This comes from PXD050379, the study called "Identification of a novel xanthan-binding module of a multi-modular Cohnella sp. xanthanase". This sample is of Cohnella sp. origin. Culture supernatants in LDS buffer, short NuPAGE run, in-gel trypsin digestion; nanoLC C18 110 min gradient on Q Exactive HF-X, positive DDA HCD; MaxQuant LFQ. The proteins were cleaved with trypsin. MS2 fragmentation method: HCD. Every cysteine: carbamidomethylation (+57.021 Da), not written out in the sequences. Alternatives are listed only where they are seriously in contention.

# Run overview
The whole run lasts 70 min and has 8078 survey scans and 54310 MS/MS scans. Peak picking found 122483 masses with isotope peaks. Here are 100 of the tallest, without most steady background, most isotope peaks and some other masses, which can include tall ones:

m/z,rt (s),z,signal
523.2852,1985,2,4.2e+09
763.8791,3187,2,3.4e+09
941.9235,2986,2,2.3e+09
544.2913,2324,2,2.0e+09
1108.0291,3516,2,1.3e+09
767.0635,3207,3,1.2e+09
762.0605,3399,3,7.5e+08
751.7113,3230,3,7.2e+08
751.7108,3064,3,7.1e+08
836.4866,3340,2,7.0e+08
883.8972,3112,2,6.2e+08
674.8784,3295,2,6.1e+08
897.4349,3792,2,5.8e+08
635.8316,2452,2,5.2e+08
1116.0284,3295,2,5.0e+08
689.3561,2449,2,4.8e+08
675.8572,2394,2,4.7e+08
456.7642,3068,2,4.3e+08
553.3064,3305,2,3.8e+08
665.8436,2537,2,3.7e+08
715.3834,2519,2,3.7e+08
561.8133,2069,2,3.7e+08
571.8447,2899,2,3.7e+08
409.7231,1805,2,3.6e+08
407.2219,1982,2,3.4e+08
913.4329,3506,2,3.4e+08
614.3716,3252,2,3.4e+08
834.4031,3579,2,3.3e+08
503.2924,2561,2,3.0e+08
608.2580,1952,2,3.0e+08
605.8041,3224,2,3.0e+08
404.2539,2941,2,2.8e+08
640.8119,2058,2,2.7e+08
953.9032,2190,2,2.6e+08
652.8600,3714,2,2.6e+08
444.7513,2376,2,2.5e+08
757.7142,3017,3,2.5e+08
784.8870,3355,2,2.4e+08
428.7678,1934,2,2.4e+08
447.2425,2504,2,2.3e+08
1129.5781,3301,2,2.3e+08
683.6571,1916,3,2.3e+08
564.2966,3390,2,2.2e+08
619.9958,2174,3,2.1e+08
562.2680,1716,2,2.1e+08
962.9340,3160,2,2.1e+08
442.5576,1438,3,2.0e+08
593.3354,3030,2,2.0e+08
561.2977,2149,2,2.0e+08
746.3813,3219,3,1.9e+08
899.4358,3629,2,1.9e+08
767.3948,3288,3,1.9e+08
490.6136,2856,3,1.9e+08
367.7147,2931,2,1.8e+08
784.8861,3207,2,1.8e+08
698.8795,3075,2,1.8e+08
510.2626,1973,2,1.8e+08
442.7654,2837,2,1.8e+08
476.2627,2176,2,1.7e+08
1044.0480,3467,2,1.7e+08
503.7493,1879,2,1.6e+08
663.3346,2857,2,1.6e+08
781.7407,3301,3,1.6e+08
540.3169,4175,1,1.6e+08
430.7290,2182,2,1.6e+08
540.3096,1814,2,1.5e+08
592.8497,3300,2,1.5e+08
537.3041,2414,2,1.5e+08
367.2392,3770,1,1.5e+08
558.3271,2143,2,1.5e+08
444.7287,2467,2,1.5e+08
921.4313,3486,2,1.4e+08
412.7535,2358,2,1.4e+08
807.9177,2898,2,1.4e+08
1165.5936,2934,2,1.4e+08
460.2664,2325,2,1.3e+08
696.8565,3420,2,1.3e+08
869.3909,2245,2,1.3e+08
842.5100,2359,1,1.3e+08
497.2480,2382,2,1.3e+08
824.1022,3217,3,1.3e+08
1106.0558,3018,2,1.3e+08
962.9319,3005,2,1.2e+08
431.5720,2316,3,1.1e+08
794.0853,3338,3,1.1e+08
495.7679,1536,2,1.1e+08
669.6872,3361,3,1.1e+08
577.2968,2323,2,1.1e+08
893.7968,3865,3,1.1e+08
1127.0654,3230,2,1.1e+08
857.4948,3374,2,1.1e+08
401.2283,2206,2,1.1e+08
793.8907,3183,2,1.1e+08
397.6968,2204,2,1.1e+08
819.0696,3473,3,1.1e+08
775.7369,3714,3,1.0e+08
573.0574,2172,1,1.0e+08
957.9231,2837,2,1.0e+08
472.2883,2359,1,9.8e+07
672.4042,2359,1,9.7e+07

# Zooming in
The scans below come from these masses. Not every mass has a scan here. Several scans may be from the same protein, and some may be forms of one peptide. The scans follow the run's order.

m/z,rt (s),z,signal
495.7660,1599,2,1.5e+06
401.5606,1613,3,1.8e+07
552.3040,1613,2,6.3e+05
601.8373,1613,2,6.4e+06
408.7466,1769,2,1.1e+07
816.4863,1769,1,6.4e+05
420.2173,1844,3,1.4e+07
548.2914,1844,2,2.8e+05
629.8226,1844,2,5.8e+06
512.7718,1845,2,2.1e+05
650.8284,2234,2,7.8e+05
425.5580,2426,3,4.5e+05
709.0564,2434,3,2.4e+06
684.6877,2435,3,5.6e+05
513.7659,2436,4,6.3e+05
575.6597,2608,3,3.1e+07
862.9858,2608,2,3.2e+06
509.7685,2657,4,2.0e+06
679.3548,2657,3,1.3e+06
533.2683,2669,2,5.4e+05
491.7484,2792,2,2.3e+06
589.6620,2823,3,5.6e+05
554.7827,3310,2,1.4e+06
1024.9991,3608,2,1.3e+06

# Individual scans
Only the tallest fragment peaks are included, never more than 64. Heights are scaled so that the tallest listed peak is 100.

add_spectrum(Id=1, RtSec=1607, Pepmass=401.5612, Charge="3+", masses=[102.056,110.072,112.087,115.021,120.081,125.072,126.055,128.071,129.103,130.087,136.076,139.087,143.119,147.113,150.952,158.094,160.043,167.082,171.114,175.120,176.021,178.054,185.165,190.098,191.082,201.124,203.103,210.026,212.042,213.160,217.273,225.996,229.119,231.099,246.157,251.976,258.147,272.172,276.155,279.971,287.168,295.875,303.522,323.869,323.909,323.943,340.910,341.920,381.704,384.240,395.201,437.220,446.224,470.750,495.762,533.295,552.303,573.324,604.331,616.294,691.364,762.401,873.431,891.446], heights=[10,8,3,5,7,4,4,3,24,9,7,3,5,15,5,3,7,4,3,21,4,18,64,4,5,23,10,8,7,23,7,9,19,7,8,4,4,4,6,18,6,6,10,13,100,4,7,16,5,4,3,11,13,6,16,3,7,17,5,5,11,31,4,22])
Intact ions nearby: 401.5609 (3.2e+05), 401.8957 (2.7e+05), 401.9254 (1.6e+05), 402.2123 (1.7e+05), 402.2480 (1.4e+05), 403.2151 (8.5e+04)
Peptide: VLVEASAKEEK 99%
Explained peaks: 102.056: imm(E) | 129.103: y1-H2O | 130.087: y1-NH3 | 147.113: y1 | 185.165: a2 | 203.103: y3++ | 213.160: b2 | 258.147: y2-H2O | 276.155: y2 | 381.704: y7++ | 437.220: y8-H2O++ | 446.224: y8++ | 495.762: y9++ | 533.295: y4 | 552.303: y10++ | 604.331: y5 | 691.364: y6 | 762.401: y7 | 873.431: y8-H2O | 891.446: y8

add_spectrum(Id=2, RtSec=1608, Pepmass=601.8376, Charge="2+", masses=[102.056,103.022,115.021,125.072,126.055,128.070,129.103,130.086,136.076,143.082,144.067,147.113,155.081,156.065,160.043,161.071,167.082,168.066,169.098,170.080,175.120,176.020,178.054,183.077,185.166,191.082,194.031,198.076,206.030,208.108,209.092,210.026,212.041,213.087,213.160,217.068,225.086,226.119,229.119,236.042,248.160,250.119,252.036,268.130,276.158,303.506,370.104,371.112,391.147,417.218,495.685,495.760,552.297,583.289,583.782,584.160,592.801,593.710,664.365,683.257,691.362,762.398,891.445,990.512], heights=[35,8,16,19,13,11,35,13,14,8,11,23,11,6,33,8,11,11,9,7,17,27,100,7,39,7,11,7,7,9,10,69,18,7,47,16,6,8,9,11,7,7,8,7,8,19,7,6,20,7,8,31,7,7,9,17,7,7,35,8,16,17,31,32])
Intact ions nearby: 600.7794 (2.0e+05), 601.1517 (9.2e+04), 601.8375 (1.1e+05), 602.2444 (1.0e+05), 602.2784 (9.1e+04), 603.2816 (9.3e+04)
The same neutral mass as scan 1, at another charge and at about the same time. Shared peaks include scan 1's b2, y1, y2, y6, y7, y8, y9++ and y10++.
Peptide: VLVEASAKEEK 99%
Explained peaks: 102.056: imm(E) | 129.103: y1-H2O | 130.086: y1-NH3 | 147.113: y1 | 185.166: a2 | 213.160: b2 | 276.158: y2 | 495.760: y9++ | 552.297: y10++ | 691.362: y6 | 762.398: y7 | 891.445: y8 | 990.512: y9

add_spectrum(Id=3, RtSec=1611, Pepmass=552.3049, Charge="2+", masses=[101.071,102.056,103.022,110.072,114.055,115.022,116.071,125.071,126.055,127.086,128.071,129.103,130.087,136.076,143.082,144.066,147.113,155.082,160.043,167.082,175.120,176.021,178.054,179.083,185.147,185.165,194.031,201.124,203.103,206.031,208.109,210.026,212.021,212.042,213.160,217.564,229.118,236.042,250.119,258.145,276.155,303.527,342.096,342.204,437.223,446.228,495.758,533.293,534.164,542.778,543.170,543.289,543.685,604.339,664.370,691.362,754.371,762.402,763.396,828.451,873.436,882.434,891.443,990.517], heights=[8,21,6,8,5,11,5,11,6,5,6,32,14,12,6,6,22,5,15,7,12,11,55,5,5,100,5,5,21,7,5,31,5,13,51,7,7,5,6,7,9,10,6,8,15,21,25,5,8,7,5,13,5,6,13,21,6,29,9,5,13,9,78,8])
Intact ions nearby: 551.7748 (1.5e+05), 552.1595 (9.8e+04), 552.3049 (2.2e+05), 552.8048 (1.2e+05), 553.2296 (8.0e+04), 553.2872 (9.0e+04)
Relative to scan 2, this peptide measures about 99.07 Da lighter. The two peak together, so the shorter may have broken off the longer in the ion source. Shared peaks include scan 2's y1, y2, y6, y7, y8, y9 and y9++.
Peptide: LVEASAKEEK 99%
Explained peaks: 102.056: imm(E) | 129.103: y1-H2O | 130.087: y1-NH3 | 147.113: y1 | 185.165: a2 | 201.124: int. VE-CO | 213.160: b2 | 229.118: int. VE | 258.145: y2-H2O | 276.155: y2 | 342.204: b3 | 437.223: y8-H2O++ | 446.228: y8++ | 495.758: y9++ | 533.293: y4 | 543.289: p-H2O++ | 604.339: y5 | 691.362: y6 | 762.402: y7 | 828.451: b8 | 873.436: y8-H2O | 891.443: y8 | 990.517: y9

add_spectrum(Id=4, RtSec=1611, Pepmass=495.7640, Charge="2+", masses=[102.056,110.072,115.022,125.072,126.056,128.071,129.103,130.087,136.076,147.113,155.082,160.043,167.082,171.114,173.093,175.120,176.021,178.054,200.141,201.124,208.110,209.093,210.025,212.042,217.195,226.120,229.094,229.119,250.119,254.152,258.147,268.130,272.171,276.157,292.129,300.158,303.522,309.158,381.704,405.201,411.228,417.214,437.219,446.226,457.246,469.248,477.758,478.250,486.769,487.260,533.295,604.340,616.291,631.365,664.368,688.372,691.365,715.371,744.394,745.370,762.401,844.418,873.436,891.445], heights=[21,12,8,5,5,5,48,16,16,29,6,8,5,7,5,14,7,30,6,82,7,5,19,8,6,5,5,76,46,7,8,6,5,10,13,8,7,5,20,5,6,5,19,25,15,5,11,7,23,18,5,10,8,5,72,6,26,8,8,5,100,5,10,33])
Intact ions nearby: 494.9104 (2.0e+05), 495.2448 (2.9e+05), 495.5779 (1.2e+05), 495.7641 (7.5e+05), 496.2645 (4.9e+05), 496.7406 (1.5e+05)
Relative to scan 3, this peptide measures about 113.08 Da lighter. The peaks in common include scan 3's y1, y2, y4, y5, y6, y7, y8 and y8++. Shifted by that mass: that scan's b3 to 229.119 (b2 here), b8 to 715.371 (b7 here).
Peptide: VEASAKEEK 99%
Explained peaks: 102.056: imm(E) | 129.103: y1-H2O | 130.087: y1-NH3 | 147.113: y1 | 200.141: int. AK | 201.124: a2 | 229.119: b2 | 258.147: y2-H2O | 276.157: y2 | 300.158: b3 | 381.704: y7++ | 405.201: y3 | 437.219: y8-H2O++ | 446.226: y8++ | 533.295: y4 | 604.340: y5 | 691.365: y6 | 715.371: b7 | 744.394: y7-H2O | 745.370: y7-NH3 | 762.401: y7 | 844.418: b8 | 873.436: y8-H2O | 891.445: y8

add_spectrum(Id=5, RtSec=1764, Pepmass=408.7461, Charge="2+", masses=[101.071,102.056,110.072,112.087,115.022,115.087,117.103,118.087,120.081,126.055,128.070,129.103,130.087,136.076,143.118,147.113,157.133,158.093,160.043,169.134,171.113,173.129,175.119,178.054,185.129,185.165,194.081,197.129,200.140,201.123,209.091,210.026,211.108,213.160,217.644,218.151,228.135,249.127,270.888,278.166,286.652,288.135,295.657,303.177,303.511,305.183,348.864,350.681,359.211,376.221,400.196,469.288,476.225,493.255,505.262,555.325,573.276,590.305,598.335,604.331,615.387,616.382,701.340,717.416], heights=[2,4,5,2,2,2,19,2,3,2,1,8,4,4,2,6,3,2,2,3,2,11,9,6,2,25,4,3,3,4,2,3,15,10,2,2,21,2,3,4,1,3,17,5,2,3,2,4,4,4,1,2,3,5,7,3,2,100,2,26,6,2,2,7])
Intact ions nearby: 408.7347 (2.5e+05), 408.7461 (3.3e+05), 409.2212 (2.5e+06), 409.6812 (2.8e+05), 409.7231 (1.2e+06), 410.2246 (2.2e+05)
Compared with scan 2, this peptide measures about 386.18 Da lighter. Shared peaks include scan 2's b2 and y1. Moved by the same mass, divided by the ion's charge: scan 2's y6 to 305.183 (y3 here), y7 to 376.221 (y4 here), y8 to 505.262 (y5 here), y9 to 604.331 (y6 here), y10++ to 359.211 (y7++ here).
Peptide: VLVEASAK 99%
Explained peaks: 102.056: imm(E) | 129.103: y1-H2O | 130.087: y1-NH3 | 147.113: y1 | 185.165: a2 | 200.140: y2-H2O | 201.123: y2-NH3 | 213.160: b2 | 218.151: y2 | 305.183: y3 | 359.211: y7++ | 376.221: y4 | 505.262: y5 | 604.331: y6 | 717.416: y7

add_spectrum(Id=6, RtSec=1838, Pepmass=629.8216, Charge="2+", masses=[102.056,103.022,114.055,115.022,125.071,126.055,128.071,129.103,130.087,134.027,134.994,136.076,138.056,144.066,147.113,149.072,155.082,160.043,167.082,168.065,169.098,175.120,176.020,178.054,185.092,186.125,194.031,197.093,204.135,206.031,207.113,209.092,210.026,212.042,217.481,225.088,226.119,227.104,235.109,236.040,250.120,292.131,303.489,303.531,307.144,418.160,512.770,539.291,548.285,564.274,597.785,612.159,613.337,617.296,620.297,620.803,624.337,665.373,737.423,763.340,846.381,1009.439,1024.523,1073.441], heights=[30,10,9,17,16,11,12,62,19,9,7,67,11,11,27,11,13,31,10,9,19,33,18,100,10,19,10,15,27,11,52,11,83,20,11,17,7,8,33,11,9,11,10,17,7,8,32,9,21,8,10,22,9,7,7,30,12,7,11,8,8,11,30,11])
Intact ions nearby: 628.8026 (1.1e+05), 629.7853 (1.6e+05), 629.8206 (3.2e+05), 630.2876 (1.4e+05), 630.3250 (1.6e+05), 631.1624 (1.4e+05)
Peptide: YAGTEIKYEGK 99%
Explained peaks: 102.056: imm(E) | 129.103: y1-H2O | 130.087: y1-NH3 | 136.076: imm(Y) | 147.113: y1 | 186.125: y2-H2O | 204.135: y2 | 207.113: a2 | 235.109: b2 | 292.131: b3 | 512.770: y9++ | 539.291: y10-H2O++ | 548.285: y10++ | 617.296: b6-H2O | 624.337: y5 | 737.423: y6 | 1024.523: y9

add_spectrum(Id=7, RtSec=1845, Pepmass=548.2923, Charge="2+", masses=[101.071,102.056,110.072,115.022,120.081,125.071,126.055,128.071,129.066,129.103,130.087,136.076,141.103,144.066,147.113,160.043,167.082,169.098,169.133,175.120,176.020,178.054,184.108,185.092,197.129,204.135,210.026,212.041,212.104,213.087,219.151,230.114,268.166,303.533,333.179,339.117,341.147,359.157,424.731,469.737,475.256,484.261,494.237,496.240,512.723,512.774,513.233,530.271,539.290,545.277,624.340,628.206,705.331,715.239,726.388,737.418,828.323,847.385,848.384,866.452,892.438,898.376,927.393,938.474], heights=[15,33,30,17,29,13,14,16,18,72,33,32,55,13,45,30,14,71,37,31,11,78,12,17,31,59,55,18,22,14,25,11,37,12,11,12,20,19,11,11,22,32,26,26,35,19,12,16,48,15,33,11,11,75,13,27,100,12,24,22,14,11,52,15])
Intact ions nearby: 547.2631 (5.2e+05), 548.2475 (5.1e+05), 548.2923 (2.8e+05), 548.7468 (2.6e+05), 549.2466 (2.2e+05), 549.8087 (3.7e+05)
Against scan 6, the neutral mass is about 163.06 Da lighter. The two peak together, so the shorter may have broken off the longer in the ion source. Recurring here: that scan's y1, y2, y5, y6 and y9++.
Peptide: AGTEIKYEGK 99%
Explained peaks: 101.071: a2 | 102.056: imm(E) | 129.066: b2 | 129.103: y1-H2O | 130.087: y1-NH3 | 136.076: imm(Y) | 147.113: y1 | 204.135: y2 | 212.104: b3-H2O | 230.114: b3 | 333.179: y3 | 341.147: b4-H2O | 359.157: b4 | 424.731: y7-H2O++ | 475.256: y8-H2O++ | 484.261: y8++ | 496.240: y4 | 512.774: y9++ | 539.290: p-H2O++ | 624.340: y5 | 737.418: y6 | 866.452: y7 | 892.438: b8

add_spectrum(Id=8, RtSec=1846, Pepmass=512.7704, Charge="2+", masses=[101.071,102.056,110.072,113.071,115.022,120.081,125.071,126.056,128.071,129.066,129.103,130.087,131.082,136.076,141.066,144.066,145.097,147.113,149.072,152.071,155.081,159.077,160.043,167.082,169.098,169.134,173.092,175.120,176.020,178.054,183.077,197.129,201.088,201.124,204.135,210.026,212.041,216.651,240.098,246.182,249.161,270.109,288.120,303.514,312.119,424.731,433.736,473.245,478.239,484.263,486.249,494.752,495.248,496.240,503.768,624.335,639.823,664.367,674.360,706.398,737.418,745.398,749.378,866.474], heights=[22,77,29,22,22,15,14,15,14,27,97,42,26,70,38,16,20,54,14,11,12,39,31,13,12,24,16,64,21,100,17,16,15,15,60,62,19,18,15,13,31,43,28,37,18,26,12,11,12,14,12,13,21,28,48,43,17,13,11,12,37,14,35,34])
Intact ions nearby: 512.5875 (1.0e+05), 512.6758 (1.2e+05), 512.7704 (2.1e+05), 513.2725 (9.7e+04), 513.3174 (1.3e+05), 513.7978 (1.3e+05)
Against scan 7, this peptide measures about 71.04 Da lighter. The two peak together, so the shorter may have broken off the longer in the ion source. The peaks in common include that scan's y1, y2, y4, y5, y6 and y8++. Moved by the same mass: that scan's b4 to 288.120 (b3 here).
Peptide: GTEIKYEGK 99%
Explained peaks: 102.056: imm(E) | 129.103: y1-H2O | 130.087: y1-NH3 | 131.082: a2 | 136.076: imm(Y) | 141.066: b2-H2O | 147.113: y1 | 159.077: b2 | 204.135: y2 | 270.109: b3-H2O | 288.120: b3 | 424.731: y7-H2O++ | 433.736: y7++ | 478.239: y4-H2O | 484.263: y8++ | 496.240: y4 | 503.768: p-H2O++ | 624.335: y5 | 674.360: b6-H2O | 737.418: y6 | 866.474: y7

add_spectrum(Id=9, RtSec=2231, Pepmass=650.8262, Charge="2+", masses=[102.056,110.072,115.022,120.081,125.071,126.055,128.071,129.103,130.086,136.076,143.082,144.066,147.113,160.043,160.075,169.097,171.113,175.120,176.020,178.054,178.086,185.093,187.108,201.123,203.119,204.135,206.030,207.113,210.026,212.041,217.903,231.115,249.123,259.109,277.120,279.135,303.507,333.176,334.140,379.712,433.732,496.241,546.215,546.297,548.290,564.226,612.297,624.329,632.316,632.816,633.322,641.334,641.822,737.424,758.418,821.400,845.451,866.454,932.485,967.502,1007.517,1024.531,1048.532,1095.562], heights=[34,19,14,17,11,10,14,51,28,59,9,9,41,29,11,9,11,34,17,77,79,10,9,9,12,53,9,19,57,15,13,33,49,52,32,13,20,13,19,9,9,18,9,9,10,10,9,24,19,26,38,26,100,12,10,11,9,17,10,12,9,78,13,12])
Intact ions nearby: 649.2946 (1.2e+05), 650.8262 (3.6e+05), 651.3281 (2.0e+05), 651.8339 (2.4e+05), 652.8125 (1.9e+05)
Against scan 6, the neutral mass is about 42.01 Da heavier. The peaks in common include that scan's y1, y2, y5, y6, y9 and y10++. Shifted by that mass: that scan's b2 to 277.120, b3 to 334.140.
Peptide: [Acetyl]-YAGTEIKYEGK 90%
Explained peaks: 102.056: imm(E) | 129.103: y1-H2O | 130.086: y1-NH3 | 136.076: imm(Y) | 147.113: y1 | 178.086: a1 | 187.108: y2-NH3 | 204.135: y2 | 249.123: a2 | 259.109: b2-H2O | 277.120: b2 | 333.176: y3 | 334.140: b3 | 433.732: y7++ | 496.241: y4 | 546.215: b5-H2O | 548.290: y10++ | 564.226: b5 | 624.329: y5 | 641.822: p-H2O++ | 737.424: y6 | 866.454: y7 | 967.502: y8 | 1007.517: y9-NH3 | 1024.531: y9 | 1095.562: y10

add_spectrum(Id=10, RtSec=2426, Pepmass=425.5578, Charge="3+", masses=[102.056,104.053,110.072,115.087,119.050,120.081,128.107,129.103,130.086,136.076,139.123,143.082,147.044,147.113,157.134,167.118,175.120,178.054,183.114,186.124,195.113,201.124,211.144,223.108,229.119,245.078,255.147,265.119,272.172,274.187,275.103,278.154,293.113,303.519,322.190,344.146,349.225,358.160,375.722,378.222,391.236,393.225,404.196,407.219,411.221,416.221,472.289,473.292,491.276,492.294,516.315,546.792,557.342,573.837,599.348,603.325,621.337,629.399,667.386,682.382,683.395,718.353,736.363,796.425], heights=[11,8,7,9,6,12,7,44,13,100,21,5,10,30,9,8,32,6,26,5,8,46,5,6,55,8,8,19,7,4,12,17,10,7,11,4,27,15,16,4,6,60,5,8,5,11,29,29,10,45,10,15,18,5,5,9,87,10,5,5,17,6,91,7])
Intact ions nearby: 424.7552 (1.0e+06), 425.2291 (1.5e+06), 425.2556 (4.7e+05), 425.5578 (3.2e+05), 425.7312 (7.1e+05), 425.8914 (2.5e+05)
Peptide: YEGKEYLIMK selected as M+1 95%
Explained peaks: 102.056: imm(E) | 104.053: imm(M) | 129.103: y1-H2O | 130.086: y1-NH3 | 136.076: imm(Y) | 147.113: y1 | 265.119: a2 | 275.103: b2-H2O | 278.154: y2 | 293.113: b2 | 391.236: y3 | 491.276: y8++ | 546.792: y9-H2O++ | 667.386: y5 | 796.425: y6

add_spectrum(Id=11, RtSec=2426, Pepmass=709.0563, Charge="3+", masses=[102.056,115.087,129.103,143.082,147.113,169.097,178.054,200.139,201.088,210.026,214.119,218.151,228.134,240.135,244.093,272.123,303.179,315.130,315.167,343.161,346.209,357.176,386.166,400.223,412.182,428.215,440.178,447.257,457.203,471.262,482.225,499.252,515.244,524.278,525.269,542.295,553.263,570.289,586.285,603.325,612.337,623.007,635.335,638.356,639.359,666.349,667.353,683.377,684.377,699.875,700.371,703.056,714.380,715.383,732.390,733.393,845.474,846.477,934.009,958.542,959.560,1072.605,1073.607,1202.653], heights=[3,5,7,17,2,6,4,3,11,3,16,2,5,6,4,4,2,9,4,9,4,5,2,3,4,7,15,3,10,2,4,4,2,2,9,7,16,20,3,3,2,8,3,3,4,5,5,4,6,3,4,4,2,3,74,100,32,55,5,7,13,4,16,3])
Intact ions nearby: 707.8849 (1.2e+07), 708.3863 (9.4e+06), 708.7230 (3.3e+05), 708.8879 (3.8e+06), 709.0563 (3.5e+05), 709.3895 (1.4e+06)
Peptide: EKPQEGTIIAVGAGAVGKDGAR selected as M+1 35%
Explained peaks: 102.056: a1 | 169.097: b3-H2O++ | 240.135: b2-H2O | 303.179: y3 | 586.285: y6-NH3 | 603.325: y6 | 612.337: b12++ | 623.007: y20+++ | 667.353: b14-H2O++ | 684.377: y7-H2O | 703.056: p-NH3+++ | 845.474: b18-NH3++ | 934.009: y20++

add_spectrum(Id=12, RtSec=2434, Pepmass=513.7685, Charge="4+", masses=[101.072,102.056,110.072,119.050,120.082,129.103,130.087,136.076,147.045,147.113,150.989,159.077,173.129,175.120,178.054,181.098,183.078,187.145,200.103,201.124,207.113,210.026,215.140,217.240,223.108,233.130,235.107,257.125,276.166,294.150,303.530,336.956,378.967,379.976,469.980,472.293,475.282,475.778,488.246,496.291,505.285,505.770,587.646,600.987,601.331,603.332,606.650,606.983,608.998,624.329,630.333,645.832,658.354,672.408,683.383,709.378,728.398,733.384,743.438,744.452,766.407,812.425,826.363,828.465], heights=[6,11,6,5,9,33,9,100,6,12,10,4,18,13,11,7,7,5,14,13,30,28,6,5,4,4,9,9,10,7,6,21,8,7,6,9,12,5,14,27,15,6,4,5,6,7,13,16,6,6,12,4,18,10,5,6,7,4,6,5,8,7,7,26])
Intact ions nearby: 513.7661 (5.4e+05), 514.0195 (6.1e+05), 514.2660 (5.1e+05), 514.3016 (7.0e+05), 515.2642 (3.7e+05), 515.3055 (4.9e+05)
Peptide: YAGTEIKYEGKEYLIM[Oxidation]K 99%
Explained peaks: 102.056: imm(E) | 129.103: y1-H2O | 130.087: y1-NH3 | 136.076: imm(Y) | 147.113: y1 | 207.113: a2 | 235.107: b2 | 294.150: y2 | 587.646: y14+++ | 606.650: y15+++ | 606.983: y15+++ iso1 | 630.333: y16+++ | 683.383: y5 | 709.378: y11++ | 812.425: y6

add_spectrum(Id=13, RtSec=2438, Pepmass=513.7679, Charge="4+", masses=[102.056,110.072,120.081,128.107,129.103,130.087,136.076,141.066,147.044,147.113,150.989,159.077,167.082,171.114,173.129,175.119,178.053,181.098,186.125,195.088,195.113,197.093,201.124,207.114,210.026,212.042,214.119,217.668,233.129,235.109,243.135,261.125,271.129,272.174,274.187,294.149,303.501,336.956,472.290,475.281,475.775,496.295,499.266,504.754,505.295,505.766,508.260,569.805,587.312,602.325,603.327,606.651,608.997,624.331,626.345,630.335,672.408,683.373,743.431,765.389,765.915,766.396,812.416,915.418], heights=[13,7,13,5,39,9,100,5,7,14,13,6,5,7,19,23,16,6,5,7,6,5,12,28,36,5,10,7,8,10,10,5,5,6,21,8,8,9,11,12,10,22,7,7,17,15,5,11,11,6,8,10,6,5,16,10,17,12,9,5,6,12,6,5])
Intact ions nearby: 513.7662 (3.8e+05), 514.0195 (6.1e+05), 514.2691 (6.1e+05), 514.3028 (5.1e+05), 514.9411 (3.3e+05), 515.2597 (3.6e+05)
Same precursor as scan 12 and at about the same time. Shared peaks include scan 12's b2, y1, y2, y5, y6, y15+++ and y16+++.
Peptide: YAGTEIKYEGKEYLIM[Oxidation]K 99%
Explained peaks: 102.056: imm(E) | 129.103: y1-H2O | 130.087: y1-NH3 | 136.076: imm(Y) | 147.113: y1 | 207.114: a2 | 235.109: b2 | 294.149: y2 | 499.266: y8++ | 606.651: y15+++ | 630.335: y16+++ | 683.373: y5 | 765.915: y12++ | 812.416: y6

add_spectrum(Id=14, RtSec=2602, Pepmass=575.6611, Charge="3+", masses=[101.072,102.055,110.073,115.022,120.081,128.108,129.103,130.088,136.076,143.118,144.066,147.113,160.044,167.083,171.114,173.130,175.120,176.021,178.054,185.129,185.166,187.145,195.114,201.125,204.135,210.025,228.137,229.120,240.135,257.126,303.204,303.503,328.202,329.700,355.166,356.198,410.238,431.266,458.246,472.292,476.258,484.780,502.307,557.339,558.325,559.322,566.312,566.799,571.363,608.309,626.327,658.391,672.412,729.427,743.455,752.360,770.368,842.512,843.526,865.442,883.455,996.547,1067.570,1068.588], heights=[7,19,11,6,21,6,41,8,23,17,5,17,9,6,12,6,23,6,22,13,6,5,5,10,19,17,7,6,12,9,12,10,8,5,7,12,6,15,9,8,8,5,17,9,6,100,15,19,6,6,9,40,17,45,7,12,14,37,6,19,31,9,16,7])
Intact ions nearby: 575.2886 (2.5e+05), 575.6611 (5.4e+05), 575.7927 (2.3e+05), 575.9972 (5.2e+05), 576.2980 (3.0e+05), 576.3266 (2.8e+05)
Peptide: EKPQEGTIIAVGAGAVGK 99%
Explained peaks: 101.072: imm(Q) | 102.055: a1 | 129.103: y1-H2O | 130.088: y1-NH3 | 143.118: int. AV-CO | 147.113: y1 | 171.114: int. AV | 185.129: int. IA | 204.135: y2 | 228.137: int. AVG | 240.135: b2-H2O | 257.126: int. GAGA | 303.204: y3 | 329.700: y8++ | 431.266: y5 | 502.307: y6 | 557.339: y13++ | 559.322: y7 | 658.391: y8 | 729.427: y9 | 752.360: b7-H2O | 770.368: b7 | 842.512: y10 | 865.442: b8-H2O | 883.455: b8 | 996.547: b9 | 1067.570: b10

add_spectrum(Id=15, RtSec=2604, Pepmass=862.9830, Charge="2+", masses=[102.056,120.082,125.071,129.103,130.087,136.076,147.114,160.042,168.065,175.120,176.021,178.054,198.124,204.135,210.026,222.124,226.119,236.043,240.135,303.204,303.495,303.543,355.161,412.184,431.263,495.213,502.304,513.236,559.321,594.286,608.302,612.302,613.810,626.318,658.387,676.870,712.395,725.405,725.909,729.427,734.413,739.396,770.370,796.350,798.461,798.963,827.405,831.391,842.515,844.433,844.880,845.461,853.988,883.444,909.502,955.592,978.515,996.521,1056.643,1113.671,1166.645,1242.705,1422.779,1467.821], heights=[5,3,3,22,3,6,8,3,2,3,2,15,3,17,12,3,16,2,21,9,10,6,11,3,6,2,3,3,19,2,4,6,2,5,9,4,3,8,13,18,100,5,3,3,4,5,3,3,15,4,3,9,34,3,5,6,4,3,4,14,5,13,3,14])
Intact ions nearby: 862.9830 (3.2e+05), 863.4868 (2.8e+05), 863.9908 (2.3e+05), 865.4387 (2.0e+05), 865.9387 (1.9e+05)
The same neutral mass as scan 14, at another charge and at about the same time. Shared peaks include that scan's y2, y3, y5, y6, y7, y8, y9 and y10.
Peptide: EKPQEGTIIAVGAGAVGK 99%
Explained peaks: 102.056: a1 | 129.103: y1-H2O | 130.087: y1-NH3 | 147.114: y1 | 198.124: int. PQ-CO | 204.135: y2 | 226.119: int. PQ | 240.135: b2-H2O | 303.204: y3 | 355.161: int. PQE | 412.184: int. PQEG | 431.263: y5 | 502.304: y6 | 513.236: int. PQEGT | 559.321: y7 | 594.286: b5-H2O | 612.302: b5 | 626.318: int. PQEGTI | 658.387: y8 | 712.395: y9-NH3 | 725.405: y16-H2O++ | 725.909: y16-NH3++ | 729.427: y9 | 734.413: y16++ | 770.370: b7 | 798.461: y17++ | 798.963: y17++ iso1 | 842.515: y10 | 853.988: p-H2O++ | 883.444: b8 | 955.592: y11 | 978.515: b9-H2O | 1056.643: y12 | 1113.671: y13 | 1166.645: b11 | 1242.705: y14 | 1422.779: b15 | 1467.821: y16

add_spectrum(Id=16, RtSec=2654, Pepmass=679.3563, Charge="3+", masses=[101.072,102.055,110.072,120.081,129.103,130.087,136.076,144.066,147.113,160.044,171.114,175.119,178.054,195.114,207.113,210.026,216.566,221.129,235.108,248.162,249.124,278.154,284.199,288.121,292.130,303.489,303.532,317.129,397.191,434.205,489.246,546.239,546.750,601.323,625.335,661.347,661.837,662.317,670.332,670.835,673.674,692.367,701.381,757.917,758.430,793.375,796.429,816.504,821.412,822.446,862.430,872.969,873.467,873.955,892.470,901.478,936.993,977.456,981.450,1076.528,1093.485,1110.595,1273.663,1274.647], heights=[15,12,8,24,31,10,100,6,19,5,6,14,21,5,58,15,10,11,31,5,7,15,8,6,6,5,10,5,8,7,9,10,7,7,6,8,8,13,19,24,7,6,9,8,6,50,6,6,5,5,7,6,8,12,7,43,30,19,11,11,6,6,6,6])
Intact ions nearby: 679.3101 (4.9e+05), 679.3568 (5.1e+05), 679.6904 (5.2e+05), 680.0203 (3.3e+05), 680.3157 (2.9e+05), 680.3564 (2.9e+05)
Compared with scan 13, the neutral mass is about 16.00 Da lighter. Shared peaks include scan 13's b2 and y1. Shifted by that mass, divided by the ion's charge: scan 13's y2 to 278.154, y6 to 796.429, y12++ to 757.917, y15+++ to 601.323.
Peptide: YAGTEIKYEGKEYLIMK 99%
Explained peaks: 102.055: imm(E) | 129.103: y1-H2O | 130.087: y1-NH3 | 136.076: imm(Y) | 147.113: y1 | 207.113: a2 | 235.108: b2 | 278.154: y2 | 288.121: int. GTE | 292.130: b3 | 601.323: y15+++ | 673.674: p-NH3+++ | 692.367: y11-H2O++ | 701.381: y11++ | 757.917: y12++ | 796.429: y6 | 822.446: y13++ | 872.969: y14++ | 873.467: y14++ iso1 | 892.470: y15-H2O++ | 901.478: y15++ | 936.993: y16++ | 1110.595: y9 | 1273.663: y10

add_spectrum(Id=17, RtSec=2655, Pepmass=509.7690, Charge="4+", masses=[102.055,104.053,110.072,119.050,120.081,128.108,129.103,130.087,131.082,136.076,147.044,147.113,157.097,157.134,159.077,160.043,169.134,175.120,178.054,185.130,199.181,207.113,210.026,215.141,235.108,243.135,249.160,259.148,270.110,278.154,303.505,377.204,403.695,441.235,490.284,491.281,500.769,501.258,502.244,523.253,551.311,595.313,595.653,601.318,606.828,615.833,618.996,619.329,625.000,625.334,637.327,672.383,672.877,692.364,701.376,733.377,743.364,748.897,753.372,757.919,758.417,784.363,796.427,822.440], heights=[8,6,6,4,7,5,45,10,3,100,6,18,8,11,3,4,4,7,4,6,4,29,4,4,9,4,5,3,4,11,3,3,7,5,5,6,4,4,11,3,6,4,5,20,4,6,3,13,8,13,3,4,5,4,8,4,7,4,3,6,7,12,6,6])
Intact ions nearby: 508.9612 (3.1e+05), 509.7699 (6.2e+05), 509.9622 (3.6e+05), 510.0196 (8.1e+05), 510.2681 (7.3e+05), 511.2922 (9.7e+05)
The same neutral mass as scan 16, in a different charge state and at about the same time. Recurring here: scan 16's b2, y1, y2, y6, y11++, y12++, y13++ and y15+++.
Peptide: YAGTEIKYEGKEYLIMK 99%
Explained peaks: 102.055: imm(E) | 104.053: imm(M) | 129.103: y1-H2O | 130.087: y1-NH3 | 131.082: int. GT-CO | 136.076: imm(Y) | 147.113: y1 | 159.077: int. GT | 207.113: a2 | 215.141: int. EI-CO | 235.108: b2 | 243.135: int. EI | 278.154: y2 | 491.281: y8++ | 601.318: y15+++ | 625.000: y16+++ | 625.334: y16+++ iso1 | 637.327: y10++ | 692.364: y11-H2O++ | 701.376: y11++ | 757.919: y12++ | 758.417: y12++ iso1 | 796.427: y6 | 822.440: y13++

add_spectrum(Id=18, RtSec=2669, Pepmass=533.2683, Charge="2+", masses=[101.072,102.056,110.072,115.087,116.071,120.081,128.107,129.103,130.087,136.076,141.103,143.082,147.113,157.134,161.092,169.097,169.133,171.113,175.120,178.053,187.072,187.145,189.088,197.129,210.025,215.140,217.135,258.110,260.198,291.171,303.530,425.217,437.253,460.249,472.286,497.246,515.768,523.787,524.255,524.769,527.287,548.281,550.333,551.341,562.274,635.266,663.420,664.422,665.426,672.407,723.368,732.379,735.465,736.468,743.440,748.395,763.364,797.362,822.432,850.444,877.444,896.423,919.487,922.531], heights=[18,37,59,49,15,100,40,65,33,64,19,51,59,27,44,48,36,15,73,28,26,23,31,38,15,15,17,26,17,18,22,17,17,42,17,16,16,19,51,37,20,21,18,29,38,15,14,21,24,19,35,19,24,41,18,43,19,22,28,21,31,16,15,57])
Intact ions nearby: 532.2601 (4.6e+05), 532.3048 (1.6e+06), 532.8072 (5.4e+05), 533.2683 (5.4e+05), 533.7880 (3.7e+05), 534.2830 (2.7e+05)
Peptide: TSSGFYYIK 90%
Explained peaks: 120.081: imm(F) | 129.103: y1-H2O | 130.087: y1-NH3 | 136.076: imm(Y) | 147.113: y1 | 161.092: a2 | 189.088: b2 | 258.110: b3-H2O | 260.198: y2 | 524.255: p-H2O++ | 877.444: y7

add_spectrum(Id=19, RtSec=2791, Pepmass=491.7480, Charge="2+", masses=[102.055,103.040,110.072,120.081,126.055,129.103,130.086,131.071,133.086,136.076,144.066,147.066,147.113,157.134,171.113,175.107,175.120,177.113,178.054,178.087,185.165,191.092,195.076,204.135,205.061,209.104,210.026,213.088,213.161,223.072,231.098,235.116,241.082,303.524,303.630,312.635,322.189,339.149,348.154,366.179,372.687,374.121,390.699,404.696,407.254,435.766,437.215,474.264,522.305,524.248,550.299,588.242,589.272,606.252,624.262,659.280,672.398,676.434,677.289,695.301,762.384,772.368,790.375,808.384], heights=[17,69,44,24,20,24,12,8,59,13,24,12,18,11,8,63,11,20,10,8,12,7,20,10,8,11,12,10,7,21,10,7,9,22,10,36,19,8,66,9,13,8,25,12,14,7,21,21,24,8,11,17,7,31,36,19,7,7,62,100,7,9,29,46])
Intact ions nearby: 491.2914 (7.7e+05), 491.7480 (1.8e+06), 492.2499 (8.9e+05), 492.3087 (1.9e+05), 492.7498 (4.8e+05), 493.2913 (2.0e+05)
Peptide: [Acetyl]-ESDIHAIVG 65%
Explained peaks: 102.055: imm(E) | 110.072: imm(H) | 144.066: a1 | 175.107: y2 | 185.165: int. IV-CO | 209.104: int. HA | 213.161: int. IV | 231.098: a2 | 241.082: b2-H2O | 303.630: b5-H2O++ | 312.635: b5++ | 322.189: int. IHA | 339.149: b6-H2O++ | 348.154: b6++ | 366.179: int. DIH | 374.121: b3 | 404.696: b7++ | 437.215: int. DIHA | 606.252: b5-H2O | 624.262: b5 | 677.289: b6-H2O | 695.301: b6 | 790.375: b7-H2O | 808.384: b7

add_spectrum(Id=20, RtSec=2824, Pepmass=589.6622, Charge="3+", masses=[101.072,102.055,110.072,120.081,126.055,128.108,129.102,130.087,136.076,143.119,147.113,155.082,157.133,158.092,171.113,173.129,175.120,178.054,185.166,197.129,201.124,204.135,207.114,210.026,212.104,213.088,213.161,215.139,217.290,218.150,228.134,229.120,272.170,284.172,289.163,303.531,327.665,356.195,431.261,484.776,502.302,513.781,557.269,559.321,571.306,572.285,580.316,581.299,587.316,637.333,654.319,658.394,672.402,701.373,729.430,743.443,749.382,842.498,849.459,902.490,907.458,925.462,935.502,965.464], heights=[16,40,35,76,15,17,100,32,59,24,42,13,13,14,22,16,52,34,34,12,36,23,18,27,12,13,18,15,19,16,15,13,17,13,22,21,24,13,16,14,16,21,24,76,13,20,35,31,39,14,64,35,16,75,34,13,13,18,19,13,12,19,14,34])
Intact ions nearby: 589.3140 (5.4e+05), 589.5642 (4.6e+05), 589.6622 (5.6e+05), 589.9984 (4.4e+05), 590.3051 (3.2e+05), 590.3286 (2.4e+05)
Against scan 14, the neutral mass is about 42.00 Da heavier. The peaks in common include scan 14's y1, y2, y5, y6, y7, y8, y9 and y10. Moved by the same mass: scan 14's b8 to 925.462.
Peptide: [Acetyl]-EKPQEGTIIAVGAGAVGK 80%
Explained peaks: 101.072: imm(Q) | 102.055: imm(E) | 129.102: y1-H2O | 130.087: y1-NH3 | 147.113: y1 | 204.135: y2 | 228.134: int. AVG | 327.665: b5++ | 431.261: y5 | 502.302: y6 | 559.321: y7 | 654.319: b5 | 658.394: y8 | 729.430: y9 | 842.498: y10 | 907.458: b8-H2O | 925.462: b8

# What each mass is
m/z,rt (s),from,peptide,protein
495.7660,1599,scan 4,VEASAKEEK,groES
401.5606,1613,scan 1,VLVEASAKEEK,groES
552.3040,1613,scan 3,LVEASAKEEK,groES
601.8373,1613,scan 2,VLVEASAKEEK,groES
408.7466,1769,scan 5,VLVEASAK,groES
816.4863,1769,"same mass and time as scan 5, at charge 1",VLVEASAK,groES
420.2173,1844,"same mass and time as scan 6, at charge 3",YAGTEIKYEGK,groES
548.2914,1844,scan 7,AGTEIKYEGK,groES
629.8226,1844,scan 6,YAGTEIKYEGK,groES
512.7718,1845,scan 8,GTEIKYEGK,groES
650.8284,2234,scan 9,[Acetyl]-YAGTEIKYEGK,groES
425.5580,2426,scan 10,YEGKEYLIMK selected as M+1,groES
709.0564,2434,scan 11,EKPQEGTIIAVGAGAVGKDGAR selected as M+1 (only a guess),"groES, if the peptide is right"
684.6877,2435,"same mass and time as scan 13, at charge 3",YAGTEIKYEGKEYLIM[Oxidation]K,groES
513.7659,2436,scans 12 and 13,YAGTEIKYEGKEYLIM[Oxidation]K,groES
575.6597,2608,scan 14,EKPQEGTIIAVGAGAVGK,groES
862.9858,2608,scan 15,EKPQEGTIIAVGAGAVGK,groES
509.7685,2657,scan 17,YAGTEIKYEGKEYLIMK,groES
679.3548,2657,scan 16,YAGTEIKYEGKEYLIMK,groES
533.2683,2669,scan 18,TSSGFYYIK,Methyl-accepting chemotaxis protein (A0ABT6TK28)
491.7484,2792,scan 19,[Acetyl]-ESDIHAIVG (uncertain),"groES, if the peptide is right"
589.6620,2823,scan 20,[Acetyl]-EKPQEGTIIAVGAGAVGK (uncertain),"groES, if the peptide is right"
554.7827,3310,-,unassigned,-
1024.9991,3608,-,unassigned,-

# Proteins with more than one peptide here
- Scans 1, 2, 3, 4, 5, 6, 7, 8, 9, 10, 12, 13, 14, 15, 16 and 17: 10 peptides of Co-chaperonin GroES (groES, A0ABT6TBL6, Cohnella hashimotonis). These scans cover residues 9-19, 32-49 and 69-85 of its 94 residues. Scans 11, 19 and 20 may belong here too.